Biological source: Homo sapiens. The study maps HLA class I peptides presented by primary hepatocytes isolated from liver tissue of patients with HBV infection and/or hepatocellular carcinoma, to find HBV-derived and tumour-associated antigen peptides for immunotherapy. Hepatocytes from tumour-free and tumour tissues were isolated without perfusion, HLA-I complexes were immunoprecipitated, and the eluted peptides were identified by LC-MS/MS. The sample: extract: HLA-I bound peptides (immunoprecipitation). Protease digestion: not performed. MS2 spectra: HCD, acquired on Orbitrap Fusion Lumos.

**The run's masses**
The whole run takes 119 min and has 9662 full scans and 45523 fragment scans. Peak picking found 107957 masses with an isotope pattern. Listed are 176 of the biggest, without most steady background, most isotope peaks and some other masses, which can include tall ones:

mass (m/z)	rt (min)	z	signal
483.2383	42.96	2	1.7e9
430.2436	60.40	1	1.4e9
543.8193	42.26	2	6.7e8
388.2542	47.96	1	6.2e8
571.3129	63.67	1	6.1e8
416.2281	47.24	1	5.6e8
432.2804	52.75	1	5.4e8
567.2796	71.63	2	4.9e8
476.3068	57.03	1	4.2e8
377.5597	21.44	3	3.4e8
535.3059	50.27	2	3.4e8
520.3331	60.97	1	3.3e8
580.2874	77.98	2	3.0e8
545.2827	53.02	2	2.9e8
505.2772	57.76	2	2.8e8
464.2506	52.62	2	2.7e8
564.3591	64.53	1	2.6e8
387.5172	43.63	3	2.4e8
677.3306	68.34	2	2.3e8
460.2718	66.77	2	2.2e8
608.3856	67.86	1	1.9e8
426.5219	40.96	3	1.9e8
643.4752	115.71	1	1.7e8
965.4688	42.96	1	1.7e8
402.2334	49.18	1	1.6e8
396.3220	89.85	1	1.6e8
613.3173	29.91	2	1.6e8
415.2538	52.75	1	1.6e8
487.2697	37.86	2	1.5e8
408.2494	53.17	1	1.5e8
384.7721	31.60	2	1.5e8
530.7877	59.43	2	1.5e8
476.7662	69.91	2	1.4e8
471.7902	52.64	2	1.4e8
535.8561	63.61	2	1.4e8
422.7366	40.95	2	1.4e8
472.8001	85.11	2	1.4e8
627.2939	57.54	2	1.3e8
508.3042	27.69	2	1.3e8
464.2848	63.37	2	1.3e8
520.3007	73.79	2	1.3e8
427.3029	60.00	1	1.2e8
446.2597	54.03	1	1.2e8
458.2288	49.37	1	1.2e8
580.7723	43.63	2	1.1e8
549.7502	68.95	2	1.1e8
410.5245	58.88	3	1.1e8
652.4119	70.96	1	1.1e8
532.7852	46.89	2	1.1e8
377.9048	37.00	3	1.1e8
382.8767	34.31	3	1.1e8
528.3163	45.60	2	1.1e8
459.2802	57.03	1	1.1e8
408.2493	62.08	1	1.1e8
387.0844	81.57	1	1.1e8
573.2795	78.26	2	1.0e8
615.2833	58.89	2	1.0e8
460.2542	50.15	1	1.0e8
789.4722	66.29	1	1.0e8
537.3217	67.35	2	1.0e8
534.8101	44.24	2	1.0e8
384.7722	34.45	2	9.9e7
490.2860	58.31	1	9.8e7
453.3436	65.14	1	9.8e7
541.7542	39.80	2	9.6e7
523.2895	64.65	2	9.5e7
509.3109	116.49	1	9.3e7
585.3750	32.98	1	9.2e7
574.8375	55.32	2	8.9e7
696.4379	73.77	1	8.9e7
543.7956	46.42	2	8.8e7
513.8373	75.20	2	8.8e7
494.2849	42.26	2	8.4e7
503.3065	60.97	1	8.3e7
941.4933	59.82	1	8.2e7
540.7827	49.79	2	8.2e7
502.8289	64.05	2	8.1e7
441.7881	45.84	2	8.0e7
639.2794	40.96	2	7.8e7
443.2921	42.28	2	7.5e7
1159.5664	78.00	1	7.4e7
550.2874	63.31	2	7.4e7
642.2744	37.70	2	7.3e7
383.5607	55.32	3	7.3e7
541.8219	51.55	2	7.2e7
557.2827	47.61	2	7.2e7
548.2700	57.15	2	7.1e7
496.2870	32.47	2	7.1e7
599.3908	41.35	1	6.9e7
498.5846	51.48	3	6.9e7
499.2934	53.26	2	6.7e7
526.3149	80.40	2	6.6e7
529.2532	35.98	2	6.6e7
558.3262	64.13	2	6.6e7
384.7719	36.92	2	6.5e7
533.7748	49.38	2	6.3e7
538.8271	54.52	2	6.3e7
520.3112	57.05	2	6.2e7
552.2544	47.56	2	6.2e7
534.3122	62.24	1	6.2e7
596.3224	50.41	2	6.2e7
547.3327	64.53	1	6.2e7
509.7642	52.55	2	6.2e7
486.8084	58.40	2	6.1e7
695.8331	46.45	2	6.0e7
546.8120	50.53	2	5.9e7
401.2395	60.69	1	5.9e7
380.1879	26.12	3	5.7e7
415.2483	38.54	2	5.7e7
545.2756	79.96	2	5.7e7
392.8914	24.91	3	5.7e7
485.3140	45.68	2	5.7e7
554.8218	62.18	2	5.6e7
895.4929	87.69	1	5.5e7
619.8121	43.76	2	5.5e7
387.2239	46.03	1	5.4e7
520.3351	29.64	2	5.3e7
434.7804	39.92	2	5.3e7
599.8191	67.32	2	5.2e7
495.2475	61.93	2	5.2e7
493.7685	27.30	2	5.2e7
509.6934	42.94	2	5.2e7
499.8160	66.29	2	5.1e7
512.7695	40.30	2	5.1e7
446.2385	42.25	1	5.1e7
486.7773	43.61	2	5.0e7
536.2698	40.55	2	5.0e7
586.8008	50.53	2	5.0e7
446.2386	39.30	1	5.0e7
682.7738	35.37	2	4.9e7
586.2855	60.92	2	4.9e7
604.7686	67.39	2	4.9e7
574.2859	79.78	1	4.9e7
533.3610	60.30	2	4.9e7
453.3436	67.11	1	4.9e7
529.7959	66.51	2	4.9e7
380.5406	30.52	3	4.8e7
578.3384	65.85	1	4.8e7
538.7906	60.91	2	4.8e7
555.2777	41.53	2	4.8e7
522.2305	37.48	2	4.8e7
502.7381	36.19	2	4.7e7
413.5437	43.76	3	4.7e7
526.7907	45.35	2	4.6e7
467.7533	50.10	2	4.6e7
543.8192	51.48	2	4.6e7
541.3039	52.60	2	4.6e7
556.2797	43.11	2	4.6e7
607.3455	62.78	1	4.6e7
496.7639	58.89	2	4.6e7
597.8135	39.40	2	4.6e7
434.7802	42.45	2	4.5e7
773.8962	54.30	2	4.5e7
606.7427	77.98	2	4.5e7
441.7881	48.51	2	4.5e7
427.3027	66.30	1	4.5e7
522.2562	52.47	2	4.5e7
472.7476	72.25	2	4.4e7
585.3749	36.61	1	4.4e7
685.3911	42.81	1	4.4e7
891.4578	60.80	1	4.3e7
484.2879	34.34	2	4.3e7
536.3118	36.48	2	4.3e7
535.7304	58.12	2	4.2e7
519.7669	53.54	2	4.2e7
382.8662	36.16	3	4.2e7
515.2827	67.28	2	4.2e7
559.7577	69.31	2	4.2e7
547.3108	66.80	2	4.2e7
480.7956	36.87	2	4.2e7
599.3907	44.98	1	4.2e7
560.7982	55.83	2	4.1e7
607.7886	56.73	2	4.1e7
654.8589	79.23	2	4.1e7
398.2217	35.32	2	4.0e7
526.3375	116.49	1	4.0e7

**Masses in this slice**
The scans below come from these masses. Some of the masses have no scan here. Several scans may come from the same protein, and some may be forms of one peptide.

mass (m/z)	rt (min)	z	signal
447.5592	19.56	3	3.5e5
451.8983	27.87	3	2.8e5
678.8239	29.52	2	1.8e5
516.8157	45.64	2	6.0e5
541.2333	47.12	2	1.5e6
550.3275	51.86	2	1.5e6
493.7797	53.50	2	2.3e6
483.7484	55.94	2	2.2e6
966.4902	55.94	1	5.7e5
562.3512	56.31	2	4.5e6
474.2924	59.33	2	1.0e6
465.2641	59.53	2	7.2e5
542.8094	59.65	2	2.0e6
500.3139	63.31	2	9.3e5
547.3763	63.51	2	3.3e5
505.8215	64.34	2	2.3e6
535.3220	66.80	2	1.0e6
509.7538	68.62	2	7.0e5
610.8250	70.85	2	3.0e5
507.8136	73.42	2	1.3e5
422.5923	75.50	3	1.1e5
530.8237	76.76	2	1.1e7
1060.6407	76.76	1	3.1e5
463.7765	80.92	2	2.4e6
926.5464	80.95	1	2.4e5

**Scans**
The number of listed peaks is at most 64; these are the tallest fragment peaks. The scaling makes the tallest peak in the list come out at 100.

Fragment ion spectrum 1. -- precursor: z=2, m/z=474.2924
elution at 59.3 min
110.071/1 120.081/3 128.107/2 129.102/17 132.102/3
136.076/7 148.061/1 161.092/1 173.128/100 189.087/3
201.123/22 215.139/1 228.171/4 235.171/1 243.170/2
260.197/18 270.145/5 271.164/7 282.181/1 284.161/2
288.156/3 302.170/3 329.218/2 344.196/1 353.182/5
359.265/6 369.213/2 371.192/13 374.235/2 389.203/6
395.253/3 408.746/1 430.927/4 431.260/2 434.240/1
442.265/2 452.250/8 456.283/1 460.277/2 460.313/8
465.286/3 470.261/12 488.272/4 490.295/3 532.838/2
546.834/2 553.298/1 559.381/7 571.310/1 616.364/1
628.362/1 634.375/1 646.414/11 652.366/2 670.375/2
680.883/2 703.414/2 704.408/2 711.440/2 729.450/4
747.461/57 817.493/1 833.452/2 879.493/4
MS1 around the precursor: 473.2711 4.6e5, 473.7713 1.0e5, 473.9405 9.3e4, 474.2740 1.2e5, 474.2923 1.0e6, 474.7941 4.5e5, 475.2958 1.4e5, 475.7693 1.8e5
Candidates:
1. SITSVTVKI 0.99
Source protein: Transmembrane protein 62 (TMEM62, Q0P6H9)
Marked peaks: y(1) at 132.102, int. TS-CO at 161.092, a(2) at 173.128, int. TS at 189.087, b(2) at 201.123, int. IT at 215.139, int. VK at 228.171, y(2)-NH3 at 243.170, y(2) at 260.197, int. TSV-H2O at 270.145, b(3)-H2O at 284.161, int. TSV at 288.156, b(3) at 302.170, int. TVK at 329.218, y(3) at 359.265, b(4)-H2O at 371.192, y(7)^2 at 374.235, b(4) at 389.203, b(8)^2 at 408.746, a(5) at 460.277, y(4) at 460.313, precursor-H2O^2 at 465.286, b(5)-H2O at 470.261, b(5) at 488.272, y(5) at 559.381, b(6)-H2O at 571.310, y(6) at 646.414, b(7)-H2O at 670.375, y(7)-H2O at 729.450, y(7) at 747.461

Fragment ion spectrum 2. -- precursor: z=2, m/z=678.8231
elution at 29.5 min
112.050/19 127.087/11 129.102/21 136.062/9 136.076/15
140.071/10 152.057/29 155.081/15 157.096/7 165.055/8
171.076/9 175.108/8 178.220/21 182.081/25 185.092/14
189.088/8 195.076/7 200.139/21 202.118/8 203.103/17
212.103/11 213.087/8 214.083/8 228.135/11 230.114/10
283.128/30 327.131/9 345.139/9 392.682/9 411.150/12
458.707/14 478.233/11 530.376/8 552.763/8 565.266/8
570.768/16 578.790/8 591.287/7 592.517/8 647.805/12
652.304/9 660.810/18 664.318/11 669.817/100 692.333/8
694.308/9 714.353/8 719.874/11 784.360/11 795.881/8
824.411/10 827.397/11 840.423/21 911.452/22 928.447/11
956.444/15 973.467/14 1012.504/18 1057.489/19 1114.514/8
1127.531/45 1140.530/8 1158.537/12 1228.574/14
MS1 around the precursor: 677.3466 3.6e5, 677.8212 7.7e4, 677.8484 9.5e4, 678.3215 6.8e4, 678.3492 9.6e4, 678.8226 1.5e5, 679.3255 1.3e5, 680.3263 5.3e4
Candidates:
1. QTDTAQRATTTY 0.99
Source protein: Mis18-binding protein 1 (MIS18BP1, Q6P0N0)
Marked peaks: Imm-Y at 136.076, int. TT-CO at 175.108, y(1) at 182.081, int. TT-H2O at 185.092, a(2) at 202.118, int. TT at 203.103, b(2)-H2O at 212.103, b(2)-NH3 at 213.087, b(2) at 230.114, y(2) at 283.128, b(3)-H2O at 327.131, b(3) at 345.139, b(7)-NH3^2 at 392.682, b(9)-H2O^2 at 478.233, precursor-H2O^2 at 669.817, b(7)-NH3 at 784.360, y(7) at 840.423, y(8) at 911.452, b(9)-NH3 at 956.444, b(9) at 973.467, y(9) at 1012.504, b(10)-NH3 at 1057.489, y(10) at 1127.531, b(11)-NH3 at 1158.537, y(11) at 1228.574

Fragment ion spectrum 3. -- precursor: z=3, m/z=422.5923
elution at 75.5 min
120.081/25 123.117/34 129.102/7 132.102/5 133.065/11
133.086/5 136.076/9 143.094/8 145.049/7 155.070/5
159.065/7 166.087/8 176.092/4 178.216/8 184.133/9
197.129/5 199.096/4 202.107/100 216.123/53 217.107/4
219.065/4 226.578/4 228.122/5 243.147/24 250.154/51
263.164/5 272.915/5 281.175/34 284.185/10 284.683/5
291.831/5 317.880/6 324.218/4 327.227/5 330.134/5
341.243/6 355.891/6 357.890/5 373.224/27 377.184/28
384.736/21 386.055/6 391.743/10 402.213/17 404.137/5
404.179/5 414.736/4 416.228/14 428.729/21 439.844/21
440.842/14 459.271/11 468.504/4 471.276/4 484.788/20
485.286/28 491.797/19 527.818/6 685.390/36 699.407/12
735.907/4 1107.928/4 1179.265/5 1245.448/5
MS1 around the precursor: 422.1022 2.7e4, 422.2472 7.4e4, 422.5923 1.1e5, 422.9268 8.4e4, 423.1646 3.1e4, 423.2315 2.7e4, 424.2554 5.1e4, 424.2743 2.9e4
Candidates: unassigned

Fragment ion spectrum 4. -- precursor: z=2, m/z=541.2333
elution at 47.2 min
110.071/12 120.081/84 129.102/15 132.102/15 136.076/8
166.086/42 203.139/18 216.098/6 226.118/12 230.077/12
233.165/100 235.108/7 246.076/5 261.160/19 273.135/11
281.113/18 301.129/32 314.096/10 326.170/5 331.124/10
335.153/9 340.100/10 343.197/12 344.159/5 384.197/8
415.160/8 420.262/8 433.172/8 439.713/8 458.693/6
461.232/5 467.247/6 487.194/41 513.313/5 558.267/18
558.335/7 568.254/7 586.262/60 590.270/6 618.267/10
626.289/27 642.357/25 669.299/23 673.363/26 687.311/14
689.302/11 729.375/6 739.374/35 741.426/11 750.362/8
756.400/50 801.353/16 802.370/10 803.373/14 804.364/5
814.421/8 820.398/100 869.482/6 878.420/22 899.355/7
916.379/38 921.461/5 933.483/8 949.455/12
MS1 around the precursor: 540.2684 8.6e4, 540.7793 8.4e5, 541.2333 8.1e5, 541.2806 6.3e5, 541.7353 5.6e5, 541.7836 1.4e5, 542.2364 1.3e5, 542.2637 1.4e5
Candidates:
1. HYGEVTNDF 0.99
Source protein: Large ribosomal subunit protein uL3 (RPL3, P39023)
Marked peaks: Imm-H at 110.071, Imm-F at 120.081, Imm-Y at 136.076, y(1) at 166.086, a(2) at 273.135, y(2) at 281.113, b(2) at 301.129, int. TND at 331.124, b(6)-H2O^2 at 335.153, b(6)^2 at 344.159, b(8)^2 at 458.693, b(4) at 487.194, a(5) at 558.267, b(5)-H2O at 568.254, b(5) at 586.262, b(6)-H2O at 669.299, b(6) at 687.311, b(7) at 801.353, b(8)-NH3 at 899.355, b(8) at 916.379
Probably co-isolated: FIM(+15.99)DRAQAL [z=2] - y(1) at 132.102, y(2) at 203.139, b(2) at 261.160, y(5) at 558.335, y(6) at 673.363, b(6) at 750.362, y(7) at 820.398, b(7) at 878.420, y(8) at 933.483, b(8) at 949.455

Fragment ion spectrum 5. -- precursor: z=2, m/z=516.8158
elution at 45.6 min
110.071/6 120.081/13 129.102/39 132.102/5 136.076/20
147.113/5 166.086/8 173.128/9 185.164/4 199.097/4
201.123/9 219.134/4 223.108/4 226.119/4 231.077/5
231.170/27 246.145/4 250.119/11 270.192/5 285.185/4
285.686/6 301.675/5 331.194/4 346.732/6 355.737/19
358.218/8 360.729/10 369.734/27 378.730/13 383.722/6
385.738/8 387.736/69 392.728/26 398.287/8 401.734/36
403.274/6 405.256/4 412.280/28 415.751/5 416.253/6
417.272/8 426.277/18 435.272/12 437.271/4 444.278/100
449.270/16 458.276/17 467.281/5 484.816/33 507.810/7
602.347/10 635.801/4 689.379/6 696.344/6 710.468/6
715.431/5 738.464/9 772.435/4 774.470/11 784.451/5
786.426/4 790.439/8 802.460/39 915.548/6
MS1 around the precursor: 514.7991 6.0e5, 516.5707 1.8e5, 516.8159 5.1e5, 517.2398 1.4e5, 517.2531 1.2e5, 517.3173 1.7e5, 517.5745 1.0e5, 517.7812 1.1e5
Candidates:
1. RLKGM(+15.99)SLLV 0.98
Source protein: Serine/threonine-protein phosphatase 4 regulatory subunit 3A (PPP4R3A, Q6IN85)
Marked peaks: y(2) at 231.170, b(2) at 270.192, b(5)^2 at 301.675, b(7)-H2O^2 at 392.728, b(3) at 398.287, b(7)^2 at 401.734, b(8)-H2O^2 at 449.270, b(8)^2 at 458.276, precursor-CH4SO^2 at 484.816, precursor-H2O^2 at 507.810, b(5) at 602.347, b(6) at 689.379, b(7)-CH4SO at 738.464, a(7) at 774.470, b(7)-H2O at 784.451, b(7) at 802.460, b(8) at 915.548

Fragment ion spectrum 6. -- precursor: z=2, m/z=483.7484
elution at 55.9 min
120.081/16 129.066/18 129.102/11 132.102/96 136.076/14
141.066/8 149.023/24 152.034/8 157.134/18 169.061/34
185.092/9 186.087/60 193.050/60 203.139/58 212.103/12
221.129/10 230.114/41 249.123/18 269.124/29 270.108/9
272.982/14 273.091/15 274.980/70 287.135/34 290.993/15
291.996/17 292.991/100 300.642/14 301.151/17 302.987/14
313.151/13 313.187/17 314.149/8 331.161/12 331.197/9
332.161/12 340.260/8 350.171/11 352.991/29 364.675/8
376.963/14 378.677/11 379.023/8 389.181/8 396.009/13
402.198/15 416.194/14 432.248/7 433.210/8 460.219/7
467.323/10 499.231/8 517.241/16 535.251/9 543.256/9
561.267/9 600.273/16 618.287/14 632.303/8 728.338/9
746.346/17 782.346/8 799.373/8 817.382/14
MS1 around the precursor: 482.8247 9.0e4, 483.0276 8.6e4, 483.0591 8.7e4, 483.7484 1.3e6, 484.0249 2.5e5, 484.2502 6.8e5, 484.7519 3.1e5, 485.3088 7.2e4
Candidates:
1. GQTFTTQAI 0.99
Source protein: Transcription factor Sp1 (SP1, P08047)
Marked peaks: Imm-F at 120.081, y(1) at 132.102, b(2)-NH3 at 169.061, b(2) at 186.087, y(2) at 203.139, b(3)-H2O at 269.124, b(3)-NH3 at 270.108, b(3) at 287.135, int. TQA at 301.151, int. TTQ-H2O at 313.151, y(3)-H2O at 313.187, int. TTQ at 331.161, y(3) at 331.197, int. TFT-H2O at 332.161, int. TFT at 350.171, int. TTQA at 402.198, b(4)-H2O at 416.194, y(4) at 432.248, b(5)-H2O at 517.241, b(5) at 535.251, b(6)-H2O at 618.287, b(7)-H2O at 746.346, b(8)-H2O at 817.382

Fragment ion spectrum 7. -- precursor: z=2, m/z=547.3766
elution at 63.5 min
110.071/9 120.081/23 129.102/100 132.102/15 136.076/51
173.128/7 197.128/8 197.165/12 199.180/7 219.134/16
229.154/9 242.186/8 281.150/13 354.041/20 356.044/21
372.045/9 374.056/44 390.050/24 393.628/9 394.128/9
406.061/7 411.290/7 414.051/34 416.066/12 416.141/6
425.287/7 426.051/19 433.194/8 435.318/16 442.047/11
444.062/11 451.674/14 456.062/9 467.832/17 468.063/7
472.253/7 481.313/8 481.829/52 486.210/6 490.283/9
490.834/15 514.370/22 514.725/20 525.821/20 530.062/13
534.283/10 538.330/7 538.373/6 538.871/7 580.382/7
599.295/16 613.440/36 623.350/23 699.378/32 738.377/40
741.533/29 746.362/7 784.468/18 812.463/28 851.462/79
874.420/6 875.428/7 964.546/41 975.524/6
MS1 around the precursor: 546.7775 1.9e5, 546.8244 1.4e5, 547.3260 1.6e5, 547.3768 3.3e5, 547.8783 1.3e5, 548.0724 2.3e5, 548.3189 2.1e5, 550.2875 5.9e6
Candidates:
1. (-17.03)-QIKKVRLLI 0.99
Source protein: Serine--tRNA ligase, cytoplasmic (SARS1, P49591)
Marked peaks: y(1) at 132.102, a(2) at 197.128, b(7)^2 at 425.287, y(7)^2 at 435.318, b(4) at 481.313, b(8)^2 at 481.829, y(4) at 514.370, precursor-H2O^2 at 538.373, precursor-H2O^2 iso1 at 538.871, b(5) at 580.382, y(5) at 613.440, y(6) at 741.533

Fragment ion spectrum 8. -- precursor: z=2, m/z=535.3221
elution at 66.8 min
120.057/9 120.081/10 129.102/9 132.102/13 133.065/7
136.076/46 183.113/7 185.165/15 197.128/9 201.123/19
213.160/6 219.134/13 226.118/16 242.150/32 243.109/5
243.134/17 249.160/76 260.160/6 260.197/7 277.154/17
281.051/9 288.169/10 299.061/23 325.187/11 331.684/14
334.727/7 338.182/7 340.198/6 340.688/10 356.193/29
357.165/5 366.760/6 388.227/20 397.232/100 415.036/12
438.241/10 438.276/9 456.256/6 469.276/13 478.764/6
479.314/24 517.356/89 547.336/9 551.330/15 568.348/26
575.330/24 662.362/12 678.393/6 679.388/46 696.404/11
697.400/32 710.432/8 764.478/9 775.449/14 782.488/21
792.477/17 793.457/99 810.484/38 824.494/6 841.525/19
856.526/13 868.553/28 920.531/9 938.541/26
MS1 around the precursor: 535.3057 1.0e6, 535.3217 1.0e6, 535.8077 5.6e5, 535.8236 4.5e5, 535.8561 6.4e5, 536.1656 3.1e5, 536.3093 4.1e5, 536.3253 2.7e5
Candidates:
1. EVARIQLQI 0.99
Source protein: Nuclear pore complex protein Nup155 (NUP155, O75694)
Marked peaks: y(1) at 132.102, a(2) at 201.123, y(2)-H2O at 242.150, y(2)-NH3 at 243.134, y(2) at 260.160, b(6)-H2O^2 at 340.198, b(6)-NH3^2 at 340.688, b(7)-NH3^2 at 397.232, b(4) at 456.256, b(5)-H2O at 551.330, b(6)-H2O at 679.388, b(6) at 697.400, a(7) at 782.488, b(7)-H2O at 792.477, b(7)-NH3 at 793.457, b(7) at 810.484, y(7)-NH3 at 824.494, y(7) at 841.525, b(8)-H2O at 920.531, b(8) at 938.541
Probably co-isolated: IYPQVLHSL [z=2] - y(2) at 219.134, b(2) at 277.154, y(3) at 356.193, y(4) at 469.276, y(5) at 568.348, y(6) at 696.404

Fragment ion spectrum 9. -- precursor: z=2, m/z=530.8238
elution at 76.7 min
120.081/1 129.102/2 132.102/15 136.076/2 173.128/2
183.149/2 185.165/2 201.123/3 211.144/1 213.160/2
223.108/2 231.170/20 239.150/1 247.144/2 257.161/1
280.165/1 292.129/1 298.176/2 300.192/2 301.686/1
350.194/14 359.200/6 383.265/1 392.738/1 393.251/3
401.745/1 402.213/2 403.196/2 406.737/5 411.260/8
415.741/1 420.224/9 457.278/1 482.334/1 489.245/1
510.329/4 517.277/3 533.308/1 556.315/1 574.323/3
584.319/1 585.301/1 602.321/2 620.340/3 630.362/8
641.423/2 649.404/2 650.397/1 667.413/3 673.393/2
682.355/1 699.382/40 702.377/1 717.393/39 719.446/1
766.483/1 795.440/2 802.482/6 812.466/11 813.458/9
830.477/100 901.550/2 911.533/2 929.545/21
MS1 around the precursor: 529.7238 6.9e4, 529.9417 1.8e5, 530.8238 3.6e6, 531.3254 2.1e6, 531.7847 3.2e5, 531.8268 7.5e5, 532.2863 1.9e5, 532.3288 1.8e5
Candidates:
1. KQYPISLVL 0.99
Source protein: ATP-dependent RNA helicase DDX3X (DDX3X, O00571) (or a close relative)
Marked peaks: y(1) at 132.102, Imm-Y at 136.076, int. IS-CO at 173.128, int. PI-CO at 183.149, int. IS at 201.123, int. PI at 211.144, y(2)-H2O at 213.160, y(2) at 231.170, b(2)-H2O at 239.150, b(2) at 257.161, int. PIS-H2O at 280.165, int. QY at 292.129, int. PIS at 298.176, int. SLV at 300.192, b(6)-H2O^2 at 350.194, b(6)^2 at 359.200, b(3)-H2O at 402.213, b(3)-NH3 at 403.196, b(7)-H2O^2 at 406.737, int. PISL at 411.260, b(7)^2 at 415.741, b(3) at 420.224, int. PISLV at 510.329, b(4) at 517.277, b(5) at 630.362, y(6) at 641.423, b(6)-H2O at 699.382, b(6) at 717.393, a(7) at 802.482, b(7)-H2O at 812.466, b(7) at 830.477, a(8) at 901.550, b(8)-H2O at 911.533, b(8) at 929.545

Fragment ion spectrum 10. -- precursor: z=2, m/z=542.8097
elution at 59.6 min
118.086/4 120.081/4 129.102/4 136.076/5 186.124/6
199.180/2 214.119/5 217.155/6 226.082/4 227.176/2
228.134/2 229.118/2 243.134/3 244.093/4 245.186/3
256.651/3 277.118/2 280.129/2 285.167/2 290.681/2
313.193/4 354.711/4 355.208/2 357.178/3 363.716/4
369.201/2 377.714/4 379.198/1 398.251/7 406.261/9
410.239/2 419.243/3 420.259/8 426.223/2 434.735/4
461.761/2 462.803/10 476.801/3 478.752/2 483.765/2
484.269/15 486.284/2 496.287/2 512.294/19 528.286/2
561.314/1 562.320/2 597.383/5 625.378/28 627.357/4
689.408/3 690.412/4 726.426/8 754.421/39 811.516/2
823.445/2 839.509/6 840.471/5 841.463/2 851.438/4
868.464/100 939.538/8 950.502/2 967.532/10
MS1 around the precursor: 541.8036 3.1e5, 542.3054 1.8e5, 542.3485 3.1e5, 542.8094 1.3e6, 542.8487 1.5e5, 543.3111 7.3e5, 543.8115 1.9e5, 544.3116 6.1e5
Candidates:
1. RQLNLENVV 0.99
Source protein: Origin recognition complex subunit 4 (ORC4, O43929)
Marked peaks: y(1) at 118.086, int. NV-CO at 186.124, int. NV at 214.119, y(2) at 217.155, int. EN-H2O at 226.082, int. LN at 228.134, int. LE at 243.134, int. EN at 244.093, b(4)^2 at 256.651, b(2) at 285.167, b(5)^2 at 313.193, int. NLE at 357.178, b(6)-NH3^2 at 369.201, b(6)^2 at 377.714, b(3) at 398.251, b(7)-NH3^2 at 426.223, b(7)^2 at 434.735, b(8)^2 at 484.269, b(4) at 512.294, a(5) at 597.383, b(5) at 625.378, a(6) at 726.426, b(6) at 754.421, a(7) at 840.471, b(7)-NH3 at 851.438, b(7) at 868.464, a(8) at 939.538, b(8)-NH3 at 950.502, b(8) at 967.532

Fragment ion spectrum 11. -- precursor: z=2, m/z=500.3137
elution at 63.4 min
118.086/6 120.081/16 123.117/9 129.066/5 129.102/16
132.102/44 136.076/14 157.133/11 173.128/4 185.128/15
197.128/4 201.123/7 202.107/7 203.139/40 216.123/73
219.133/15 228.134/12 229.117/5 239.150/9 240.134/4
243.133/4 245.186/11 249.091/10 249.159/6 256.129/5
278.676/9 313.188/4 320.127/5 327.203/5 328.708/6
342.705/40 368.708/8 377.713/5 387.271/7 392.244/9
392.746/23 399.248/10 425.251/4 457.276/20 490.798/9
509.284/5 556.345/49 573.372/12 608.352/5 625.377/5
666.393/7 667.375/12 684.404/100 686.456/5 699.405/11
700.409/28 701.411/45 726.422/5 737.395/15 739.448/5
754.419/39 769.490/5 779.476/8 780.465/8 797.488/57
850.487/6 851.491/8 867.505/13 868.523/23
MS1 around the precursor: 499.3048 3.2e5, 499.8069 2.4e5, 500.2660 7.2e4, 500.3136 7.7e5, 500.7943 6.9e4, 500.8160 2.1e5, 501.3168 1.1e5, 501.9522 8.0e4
Candidates:
1. KQTVVQLAL 0.99
Source protein: Putative pre-mRNA-splicing factor ATP-dependent RNA helicase DHX32 (DHX32, Q7L7V1)
Marked peaks: y(1) at 132.102, int. TV-CO at 173.128, y(2)-H2O at 185.128, int. TV at 201.123, y(2) at 203.139, int. VQ at 228.134, b(2)-H2O at 239.150, b(2)-NH3 at 240.134, b(5)^2 at 278.676, int. QLA at 313.188, int. VVQ at 327.203, b(6)^2 at 342.705, b(7)^2 at 399.248, b(4) at 457.276, b(5) at 556.345, b(6)-H2O at 666.393, b(6)-NH3 at 667.375, b(6) at 684.404, a(7) at 769.490, b(7)-H2O at 779.476, b(7)-NH3 at 780.465, b(7) at 797.488, b(8)-NH3 at 851.491, b(8) at 868.523

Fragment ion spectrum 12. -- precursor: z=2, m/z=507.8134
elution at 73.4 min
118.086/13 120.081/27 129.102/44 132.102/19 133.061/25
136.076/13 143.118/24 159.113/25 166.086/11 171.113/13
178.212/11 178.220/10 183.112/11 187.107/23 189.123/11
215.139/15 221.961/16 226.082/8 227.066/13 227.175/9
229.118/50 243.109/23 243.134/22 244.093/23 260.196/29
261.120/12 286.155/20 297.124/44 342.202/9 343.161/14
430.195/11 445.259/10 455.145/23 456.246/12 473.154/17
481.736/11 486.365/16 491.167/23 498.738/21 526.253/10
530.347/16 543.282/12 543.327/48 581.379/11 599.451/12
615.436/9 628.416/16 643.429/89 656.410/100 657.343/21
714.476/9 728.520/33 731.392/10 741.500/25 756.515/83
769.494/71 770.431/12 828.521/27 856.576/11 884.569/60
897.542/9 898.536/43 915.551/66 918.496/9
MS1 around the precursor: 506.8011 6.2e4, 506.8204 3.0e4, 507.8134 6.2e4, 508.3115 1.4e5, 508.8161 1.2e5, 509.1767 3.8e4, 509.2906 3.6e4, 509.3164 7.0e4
Candidates:
1. VSNDLLLKI 0.99
Source protein: Trifunctional purine biosynthetic protein adenosine-3 (GART, P22102)
Marked peaks: y(1) at 132.102, a(2) at 159.113, b(2) at 187.107, y(2) at 260.196, y(4) at 486.365, y(5) at 599.451, y(6) at 714.476, y(7) at 828.521, y(8)-H2O at 897.542, y(8) at 915.551

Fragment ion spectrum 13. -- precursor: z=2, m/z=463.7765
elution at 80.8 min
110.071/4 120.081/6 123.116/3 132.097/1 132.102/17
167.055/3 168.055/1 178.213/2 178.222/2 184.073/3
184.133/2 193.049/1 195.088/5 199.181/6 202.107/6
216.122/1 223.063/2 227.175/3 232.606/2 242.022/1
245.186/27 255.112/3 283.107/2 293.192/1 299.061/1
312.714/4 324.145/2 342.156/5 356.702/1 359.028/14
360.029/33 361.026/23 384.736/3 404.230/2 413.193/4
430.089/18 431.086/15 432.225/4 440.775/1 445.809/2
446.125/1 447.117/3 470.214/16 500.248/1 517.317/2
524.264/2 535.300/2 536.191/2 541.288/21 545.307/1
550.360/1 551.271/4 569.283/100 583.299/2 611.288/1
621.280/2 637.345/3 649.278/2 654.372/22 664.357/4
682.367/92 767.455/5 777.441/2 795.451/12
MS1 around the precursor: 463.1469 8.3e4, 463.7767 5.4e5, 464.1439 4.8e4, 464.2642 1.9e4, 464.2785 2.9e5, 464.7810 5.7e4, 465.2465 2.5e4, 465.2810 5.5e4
Candidates:
1. HGFAGVILI 0.99
Source protein: F-actin-capping protein subunit beta (CAPZB, P47756)
Marked peaks: Imm-H at 110.071, Imm-F at 120.081, y(1) at 132.102, b(2) at 195.088, y(2)-H2O at 227.175, y(2) at 245.186, b(3)-H2O at 324.145, b(3) at 342.156, b(4) at 413.193, b(5) at 470.214, a(6) at 541.288, b(6)-H2O at 551.271, b(6) at 569.283, a(7) at 654.372, b(7)-H2O at 664.357, b(7) at 682.367, a(8) at 767.455, b(8)-H2O at 777.441, b(8) at 795.451

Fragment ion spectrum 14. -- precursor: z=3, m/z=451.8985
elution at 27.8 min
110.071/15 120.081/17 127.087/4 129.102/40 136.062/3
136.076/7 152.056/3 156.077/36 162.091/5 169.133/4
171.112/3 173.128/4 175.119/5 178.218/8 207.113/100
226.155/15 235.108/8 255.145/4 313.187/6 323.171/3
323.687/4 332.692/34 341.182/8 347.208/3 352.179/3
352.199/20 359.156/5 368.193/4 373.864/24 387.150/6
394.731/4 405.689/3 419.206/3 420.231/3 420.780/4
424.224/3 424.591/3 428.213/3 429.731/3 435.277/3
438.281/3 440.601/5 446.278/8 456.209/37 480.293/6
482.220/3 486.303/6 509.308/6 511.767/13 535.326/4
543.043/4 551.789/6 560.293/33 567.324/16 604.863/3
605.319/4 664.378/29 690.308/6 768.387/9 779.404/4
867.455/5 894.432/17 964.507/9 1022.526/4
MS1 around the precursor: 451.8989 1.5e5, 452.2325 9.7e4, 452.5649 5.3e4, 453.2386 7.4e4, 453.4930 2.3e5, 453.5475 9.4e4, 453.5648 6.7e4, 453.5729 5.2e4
Candidates:
1. SFPKDDPSKPVH 0.99
Source protein: Large ribosomal subunit protein uL3 (RPL3, P39023)
Marked peaks: Imm-H at 110.071, Imm-F at 120.081, y(1) at 156.077, a(2) at 207.113, int. PK at 226.155, b(2) at 235.108, y(2) at 255.145, int. PSK at 313.187, y(6)-H2O^2 at 323.687, y(6)^2 at 332.692, int. PKD at 341.182, y(3) at 352.199, int. KDD at 359.156, y(10)^3 at 373.864, int. DPSK at 428.213, int. PKDD at 456.209, y(4) at 480.293, int. PSKPV at 509.308, y(9)^2 at 511.767, y(10)^2 at 560.293, y(5) at 567.324, y(6) at 664.378, b(6) at 690.308, y(7) at 779.404, y(8) at 894.432, y(9) at 1022.526

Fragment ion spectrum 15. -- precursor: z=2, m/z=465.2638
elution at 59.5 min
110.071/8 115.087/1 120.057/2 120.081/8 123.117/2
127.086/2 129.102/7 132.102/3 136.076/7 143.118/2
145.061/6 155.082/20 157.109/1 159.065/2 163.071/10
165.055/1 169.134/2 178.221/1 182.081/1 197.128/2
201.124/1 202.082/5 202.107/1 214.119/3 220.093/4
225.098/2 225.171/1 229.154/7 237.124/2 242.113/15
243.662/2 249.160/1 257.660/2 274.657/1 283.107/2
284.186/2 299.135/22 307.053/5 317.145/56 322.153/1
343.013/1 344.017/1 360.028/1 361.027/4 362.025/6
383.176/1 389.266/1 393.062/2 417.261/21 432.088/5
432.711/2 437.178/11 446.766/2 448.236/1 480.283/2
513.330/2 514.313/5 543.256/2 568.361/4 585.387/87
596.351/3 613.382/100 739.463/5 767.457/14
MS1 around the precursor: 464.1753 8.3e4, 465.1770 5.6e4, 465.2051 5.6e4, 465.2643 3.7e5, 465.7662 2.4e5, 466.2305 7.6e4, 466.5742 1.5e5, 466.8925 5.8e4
Candidates:
1. RLFPVPGSG 0.99
Source protein: Lysosome-associated membrane glycoprotein 2 (LAMP2, P13473)
Marked peaks: Imm-F at 120.081, int. PG-CO at 127.086, y(2)-H2O at 145.061, int. PG at 155.082, y(2) at 163.071, int. PV-CO at 169.134, int. PV at 197.128, y(3)-H2O at 202.082, y(3) at 220.093, int. PGS at 242.113, b(4)^2 at 257.660, y(4)-H2O at 299.135, y(4) at 317.145, a(3) at 389.266, b(3) at 417.261, b(4) at 514.313, a(5) at 585.387, b(5)-NH3 at 596.351, b(5) at 613.382, a(7) at 739.463, b(7) at 767.457

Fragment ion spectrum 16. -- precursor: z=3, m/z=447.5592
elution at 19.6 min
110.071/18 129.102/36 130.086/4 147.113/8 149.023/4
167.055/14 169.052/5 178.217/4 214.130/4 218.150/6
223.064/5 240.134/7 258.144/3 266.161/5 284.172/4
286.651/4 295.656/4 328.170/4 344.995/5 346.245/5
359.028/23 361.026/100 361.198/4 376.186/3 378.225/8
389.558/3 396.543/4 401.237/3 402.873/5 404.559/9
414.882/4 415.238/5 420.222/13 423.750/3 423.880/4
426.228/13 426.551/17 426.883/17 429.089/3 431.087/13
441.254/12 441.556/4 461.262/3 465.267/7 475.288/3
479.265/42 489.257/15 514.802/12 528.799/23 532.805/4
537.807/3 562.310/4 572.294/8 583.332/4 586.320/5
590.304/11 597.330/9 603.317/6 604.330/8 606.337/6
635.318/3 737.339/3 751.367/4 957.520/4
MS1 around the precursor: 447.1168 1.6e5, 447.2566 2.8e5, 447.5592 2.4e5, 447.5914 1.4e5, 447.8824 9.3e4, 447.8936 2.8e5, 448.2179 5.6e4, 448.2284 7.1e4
Candidates:
1. GRFQTM(+15.99)EEKKA 0.90
Source protein: Large ribosomal subunit protein uL3 (RPL3, P39023)
Marked peaks: b(2) at 214.130, y(2) at 218.150, b(5)-H2O^2 at 286.651, b(5)^2 at 295.656, y(3) at 346.245, b(3) at 361.198, y(6)^2 at 376.186, precursor-CH4SO^3 at 426.228, precursor-H2O^3 at 441.556, a(4) at 461.262, y(4) at 475.288, b(4) at 489.257, a(5) at 562.310, b(5)-H2O at 572.294, y(5)-H2O at 586.320, b(5) at 590.304, y(5) at 604.330, b(6) at 737.339, y(6) at 751.367

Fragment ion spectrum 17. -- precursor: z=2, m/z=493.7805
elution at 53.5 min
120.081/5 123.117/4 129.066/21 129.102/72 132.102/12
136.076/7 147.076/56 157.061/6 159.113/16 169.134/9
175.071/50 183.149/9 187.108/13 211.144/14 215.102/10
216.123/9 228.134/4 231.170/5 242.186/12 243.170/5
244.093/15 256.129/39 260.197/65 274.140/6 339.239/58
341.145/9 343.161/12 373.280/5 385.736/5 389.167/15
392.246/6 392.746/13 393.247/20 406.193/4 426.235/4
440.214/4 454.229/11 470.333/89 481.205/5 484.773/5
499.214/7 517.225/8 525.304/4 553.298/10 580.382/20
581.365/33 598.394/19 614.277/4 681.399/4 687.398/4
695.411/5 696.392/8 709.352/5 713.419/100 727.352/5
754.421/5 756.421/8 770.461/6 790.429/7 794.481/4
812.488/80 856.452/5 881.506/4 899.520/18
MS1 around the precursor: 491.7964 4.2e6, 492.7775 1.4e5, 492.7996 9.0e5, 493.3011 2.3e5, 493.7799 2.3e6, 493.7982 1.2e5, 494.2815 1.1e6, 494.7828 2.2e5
Candidates:
1. SSVDQPLKI 0.99
Source protein: F-actin-capping protein subunit beta (CAPZB, P47756)
Marked peaks: y(1) at 132.102, a(2) at 147.076, b(2)-H2O at 157.061, int. SV-CO at 159.113, b(2) at 175.071, int. PL-CO at 183.149, int. SV at 187.108, int. PL at 211.144, int. VD at 215.102, y(2)-H2O at 242.186, y(2)-NH3 at 243.170, int. DQ at 244.093, b(3)-H2O at 256.129, y(2) at 260.197, b(3) at 274.140, int. PLK at 339.239, int. DQP at 341.145, int. VDQ at 343.161, y(3) at 373.280, b(4) at 389.167, int. VDQP at 440.214, int. DQPL at 454.229, y(4) at 470.333, precursor-H2O^2 at 484.773, b(5)-H2O at 499.214, b(5) at 517.225, y(5)-NH3 at 581.365, y(5) at 598.394, b(6) at 614.277, y(6)-H2O at 695.411, y(6)-NH3 at 696.392, b(7)-H2O at 709.352, y(6) at 713.419, y(7)-H2O at 794.481, y(7) at 812.488, y(8)-H2O at 881.506, y(8) at 899.520

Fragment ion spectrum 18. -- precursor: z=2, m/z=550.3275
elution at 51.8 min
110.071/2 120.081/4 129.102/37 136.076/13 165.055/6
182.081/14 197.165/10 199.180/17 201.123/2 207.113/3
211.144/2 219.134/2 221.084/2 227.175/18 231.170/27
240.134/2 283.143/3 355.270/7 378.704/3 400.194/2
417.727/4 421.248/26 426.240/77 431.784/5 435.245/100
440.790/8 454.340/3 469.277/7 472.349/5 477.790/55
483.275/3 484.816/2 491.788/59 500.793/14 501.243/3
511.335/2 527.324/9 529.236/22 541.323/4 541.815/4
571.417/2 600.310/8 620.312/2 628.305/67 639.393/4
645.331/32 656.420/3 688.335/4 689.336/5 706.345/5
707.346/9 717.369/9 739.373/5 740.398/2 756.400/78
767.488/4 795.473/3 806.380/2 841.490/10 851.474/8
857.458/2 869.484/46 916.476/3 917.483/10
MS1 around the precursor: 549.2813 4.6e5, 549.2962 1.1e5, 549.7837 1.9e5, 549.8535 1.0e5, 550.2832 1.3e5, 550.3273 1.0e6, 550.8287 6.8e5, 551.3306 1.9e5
Candidates:
1. RENEVKLLV 0.99
Source protein: Inhibitor of nuclear factor kappa-B kinase subunit beta (IKBKB, O14920)
Marked peaks: int. LL-CO at 199.180, int. LL at 227.175, y(2) at 231.170, int. KLL at 355.270, b(6)^2 at 378.704, b(3) at 400.194, b(7)-H2O^2 at 426.240, b(7)^2 at 435.245, y(4)-H2O at 454.340, y(4) at 472.349, b(8)-NH3^2 at 483.275, b(8)^2 at 491.788, a(4) at 501.243, b(4) at 529.236, precursor-H2O^2 at 541.323, precursor-NH3^2 at 541.815, y(5) at 571.417, a(5) at 600.310, b(5) at 628.305, b(6)-NH3 at 739.373, b(6) at 756.400, a(7) at 841.490, b(7)-H2O at 851.474, b(7) at 869.484

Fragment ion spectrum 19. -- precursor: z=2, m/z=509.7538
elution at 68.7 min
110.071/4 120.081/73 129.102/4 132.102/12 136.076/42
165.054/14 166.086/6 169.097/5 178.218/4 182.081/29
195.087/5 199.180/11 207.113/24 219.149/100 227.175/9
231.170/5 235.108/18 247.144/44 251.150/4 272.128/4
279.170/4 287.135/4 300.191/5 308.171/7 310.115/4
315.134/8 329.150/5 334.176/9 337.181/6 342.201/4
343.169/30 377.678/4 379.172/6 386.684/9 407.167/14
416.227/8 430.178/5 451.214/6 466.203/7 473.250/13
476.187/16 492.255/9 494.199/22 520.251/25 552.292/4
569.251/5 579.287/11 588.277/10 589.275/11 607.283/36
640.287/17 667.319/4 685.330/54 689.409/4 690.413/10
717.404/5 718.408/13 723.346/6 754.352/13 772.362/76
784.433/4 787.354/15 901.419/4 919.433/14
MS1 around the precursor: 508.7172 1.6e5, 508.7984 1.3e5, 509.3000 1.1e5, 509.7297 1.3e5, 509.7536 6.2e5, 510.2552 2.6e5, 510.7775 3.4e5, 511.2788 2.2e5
Candidates:
1. VFSPDGHLF 0.99
Source protein: Proteasome subunit alpha type-7 (PSMA7, O14818) (or a close relative)
Marked peaks: Imm-H at 110.071, Imm-F at 120.081, y(1) at 166.086, int. GH at 195.087, int. FS-CO at 207.113, a(2) at 219.149, int. FS at 235.108, b(2) at 247.144, int. HL at 251.150, y(2) at 279.170, int. GHL at 308.171, int. DGH at 310.115, b(3) at 334.176, y(6)^2 at 343.169, y(7)-H2O^2 at 377.678, y(7)^2 at 386.684, int. PDGH at 407.167, y(3) at 416.227, y(8)-H2O^2 at 451.214, y(4) at 473.250, int. PDGHL at 520.251, y(5) at 588.277, y(6)-H2O at 667.319, y(6) at 685.330, y(7)-H2O at 754.352, y(7) at 772.362, y(8)-H2O at 901.419, y(8) at 919.433

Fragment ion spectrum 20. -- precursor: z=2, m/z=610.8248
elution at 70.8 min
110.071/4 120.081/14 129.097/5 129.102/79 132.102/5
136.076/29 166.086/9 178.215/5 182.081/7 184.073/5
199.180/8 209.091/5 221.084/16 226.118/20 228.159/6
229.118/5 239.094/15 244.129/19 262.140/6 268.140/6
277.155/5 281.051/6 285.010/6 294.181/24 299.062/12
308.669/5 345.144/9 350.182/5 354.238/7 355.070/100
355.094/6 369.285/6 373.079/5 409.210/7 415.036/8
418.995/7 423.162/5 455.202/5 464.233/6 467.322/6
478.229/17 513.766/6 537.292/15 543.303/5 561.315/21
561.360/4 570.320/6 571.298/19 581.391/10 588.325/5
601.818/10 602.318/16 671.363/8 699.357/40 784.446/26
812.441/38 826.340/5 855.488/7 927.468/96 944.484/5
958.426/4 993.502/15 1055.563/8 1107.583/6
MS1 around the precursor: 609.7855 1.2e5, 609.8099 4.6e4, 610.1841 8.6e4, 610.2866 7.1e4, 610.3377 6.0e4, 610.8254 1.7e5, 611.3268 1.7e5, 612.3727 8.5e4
Candidates:
1. ILEDLDLDKF 0.45
2. KDVVEINEKF 0.05
3. other 0.50
The evidence is split between these peptides.
Source protein: Formin-like protein 3 (FMNL3, Q8IVF7), if the peptide is right
Marked peaks (first sequence): Imm-F at 120.081, y(1) at 166.086, a(2) at 199.180, y(2)-NH3 at 277.155, y(2) at 294.181, y(3) at 409.210, precursor-H2O^2 at 601.818, a(6) at 671.363, b(6) at 699.357, a(7) at 784.446, b(7) at 812.441, b(8) at 927.468, b(9) at 1055.563

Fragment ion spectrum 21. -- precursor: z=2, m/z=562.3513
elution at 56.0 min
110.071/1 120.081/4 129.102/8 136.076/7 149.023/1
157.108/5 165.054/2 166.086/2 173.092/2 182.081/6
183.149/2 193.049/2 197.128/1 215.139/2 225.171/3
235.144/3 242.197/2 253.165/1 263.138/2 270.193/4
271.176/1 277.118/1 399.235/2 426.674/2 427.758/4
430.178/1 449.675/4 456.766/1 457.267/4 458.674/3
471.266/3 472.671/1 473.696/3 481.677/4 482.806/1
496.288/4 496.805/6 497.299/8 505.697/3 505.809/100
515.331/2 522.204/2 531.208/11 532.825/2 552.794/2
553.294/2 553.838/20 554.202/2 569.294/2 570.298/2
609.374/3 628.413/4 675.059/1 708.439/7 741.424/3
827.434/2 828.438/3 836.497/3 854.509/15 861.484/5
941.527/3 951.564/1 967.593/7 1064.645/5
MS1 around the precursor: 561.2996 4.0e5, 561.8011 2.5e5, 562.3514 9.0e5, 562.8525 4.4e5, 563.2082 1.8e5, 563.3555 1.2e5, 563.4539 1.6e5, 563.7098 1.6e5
Candidates: unidentified

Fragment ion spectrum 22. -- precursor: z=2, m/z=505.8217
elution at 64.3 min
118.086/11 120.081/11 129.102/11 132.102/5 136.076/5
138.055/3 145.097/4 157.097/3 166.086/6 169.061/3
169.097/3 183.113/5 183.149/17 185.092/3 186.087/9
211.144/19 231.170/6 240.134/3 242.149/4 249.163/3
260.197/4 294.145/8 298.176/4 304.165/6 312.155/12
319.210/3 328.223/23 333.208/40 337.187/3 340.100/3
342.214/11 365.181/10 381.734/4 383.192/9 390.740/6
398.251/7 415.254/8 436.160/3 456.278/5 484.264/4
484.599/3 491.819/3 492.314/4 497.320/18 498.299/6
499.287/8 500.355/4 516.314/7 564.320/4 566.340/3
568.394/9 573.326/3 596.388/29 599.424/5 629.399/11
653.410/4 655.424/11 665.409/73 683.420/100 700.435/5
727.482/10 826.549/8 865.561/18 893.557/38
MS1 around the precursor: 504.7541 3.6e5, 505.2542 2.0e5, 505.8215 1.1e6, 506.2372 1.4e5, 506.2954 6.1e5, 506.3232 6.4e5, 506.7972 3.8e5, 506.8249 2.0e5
Candidates:
1. RQLVVSPLV 0.99
Source protein: Tyrosine-protein kinase receptor Tie-1 (TIE1, P35590)
Marked peaks: y(1) at 118.086, int. SP-CO at 157.097, int. PL-CO at 183.149, int. SP at 185.092, int. PL at 211.144, y(2) at 231.170, int. QL at 242.149, b(4)^2 at 249.163, int. SPL at 298.176, y(3) at 328.223, b(6)-H2O^2 at 333.208, b(6)^2 at 342.214, b(7)-H2O^2 at 381.734, b(7)^2 at 390.740, b(3) at 398.251, y(4) at 415.254, b(4) at 497.320, a(5) at 568.394, b(5) at 596.388, a(6) at 655.424, b(6)-H2O at 665.409, b(6) at 683.420, a(8) at 865.561, b(8) at 893.557

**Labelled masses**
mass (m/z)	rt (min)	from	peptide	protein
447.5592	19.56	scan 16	GRFQTM(+15.99)EEKKA	RPL3
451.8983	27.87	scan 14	SFPKDDPSKPVH	RPL3
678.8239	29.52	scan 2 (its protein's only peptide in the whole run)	QTDTAQRATTTY	MIS18BP1 (rests on one peptide)
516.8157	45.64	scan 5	RLKGM(+15.99)SLLV	PPP4R3A
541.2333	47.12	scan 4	HYGEVTNDF	RPL3
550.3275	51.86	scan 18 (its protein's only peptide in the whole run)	RENEVKLLV	IKBKB (rests on one peptide)
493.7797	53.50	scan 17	SSVDQPLKI	CAPZB
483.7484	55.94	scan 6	GQTFTTQAI	SP1
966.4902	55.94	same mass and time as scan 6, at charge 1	GQTFTTQAI	SP1
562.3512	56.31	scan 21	unknown	-
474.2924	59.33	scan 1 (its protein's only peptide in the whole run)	SITSVTVKI	TMEM62 (rests on one peptide)
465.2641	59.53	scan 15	RLFPVPGSG	LAMP2
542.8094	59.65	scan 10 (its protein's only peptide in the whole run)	RQLNLENVV	ORC4 (rests on one peptide)
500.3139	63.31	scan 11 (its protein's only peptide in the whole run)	KQTVVQLAL	DHX32 (rests on one peptide)
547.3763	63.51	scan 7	(-17.03)-QIKKVRLLI	SARS1
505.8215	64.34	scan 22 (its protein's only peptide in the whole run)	RQLVVSPLV	TIE1 (rests on one peptide)
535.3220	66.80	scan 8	EVARIQLQI	NUP155
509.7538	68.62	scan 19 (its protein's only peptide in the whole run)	VFSPDGHLF	PSMA7 (or a close relative) (rests on one peptide)
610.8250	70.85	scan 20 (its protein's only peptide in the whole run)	ILEDLDLDKF (only a guess)	FMNL3, if the peptide is right (rests on one peptide)
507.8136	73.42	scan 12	VSNDLLLKI	GART
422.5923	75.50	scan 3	unknown	-
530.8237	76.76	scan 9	KQYPISLVL	DDX3X (or a close relative)
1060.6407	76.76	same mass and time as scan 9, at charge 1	KQYPISLVL	DDX3X (or a close relative)
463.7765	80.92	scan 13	HGFAGVILI	CAPZB
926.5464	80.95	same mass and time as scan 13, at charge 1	HGFAGVILI	CAPZB

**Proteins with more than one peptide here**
- Scans 4, 14 and 16: 3 peptides of Large ribosomal subunit protein uL3 (RPL3, P39023). These scans cover residues 31-42, 322-330 and 377-387 of its 403 residues.
- Scans 13 and 17: 2 peptides of F-actin-capping protein subunit beta (CAPZB, P47756). These scans cover residues 41-49 and 126-134 of its 272 residues.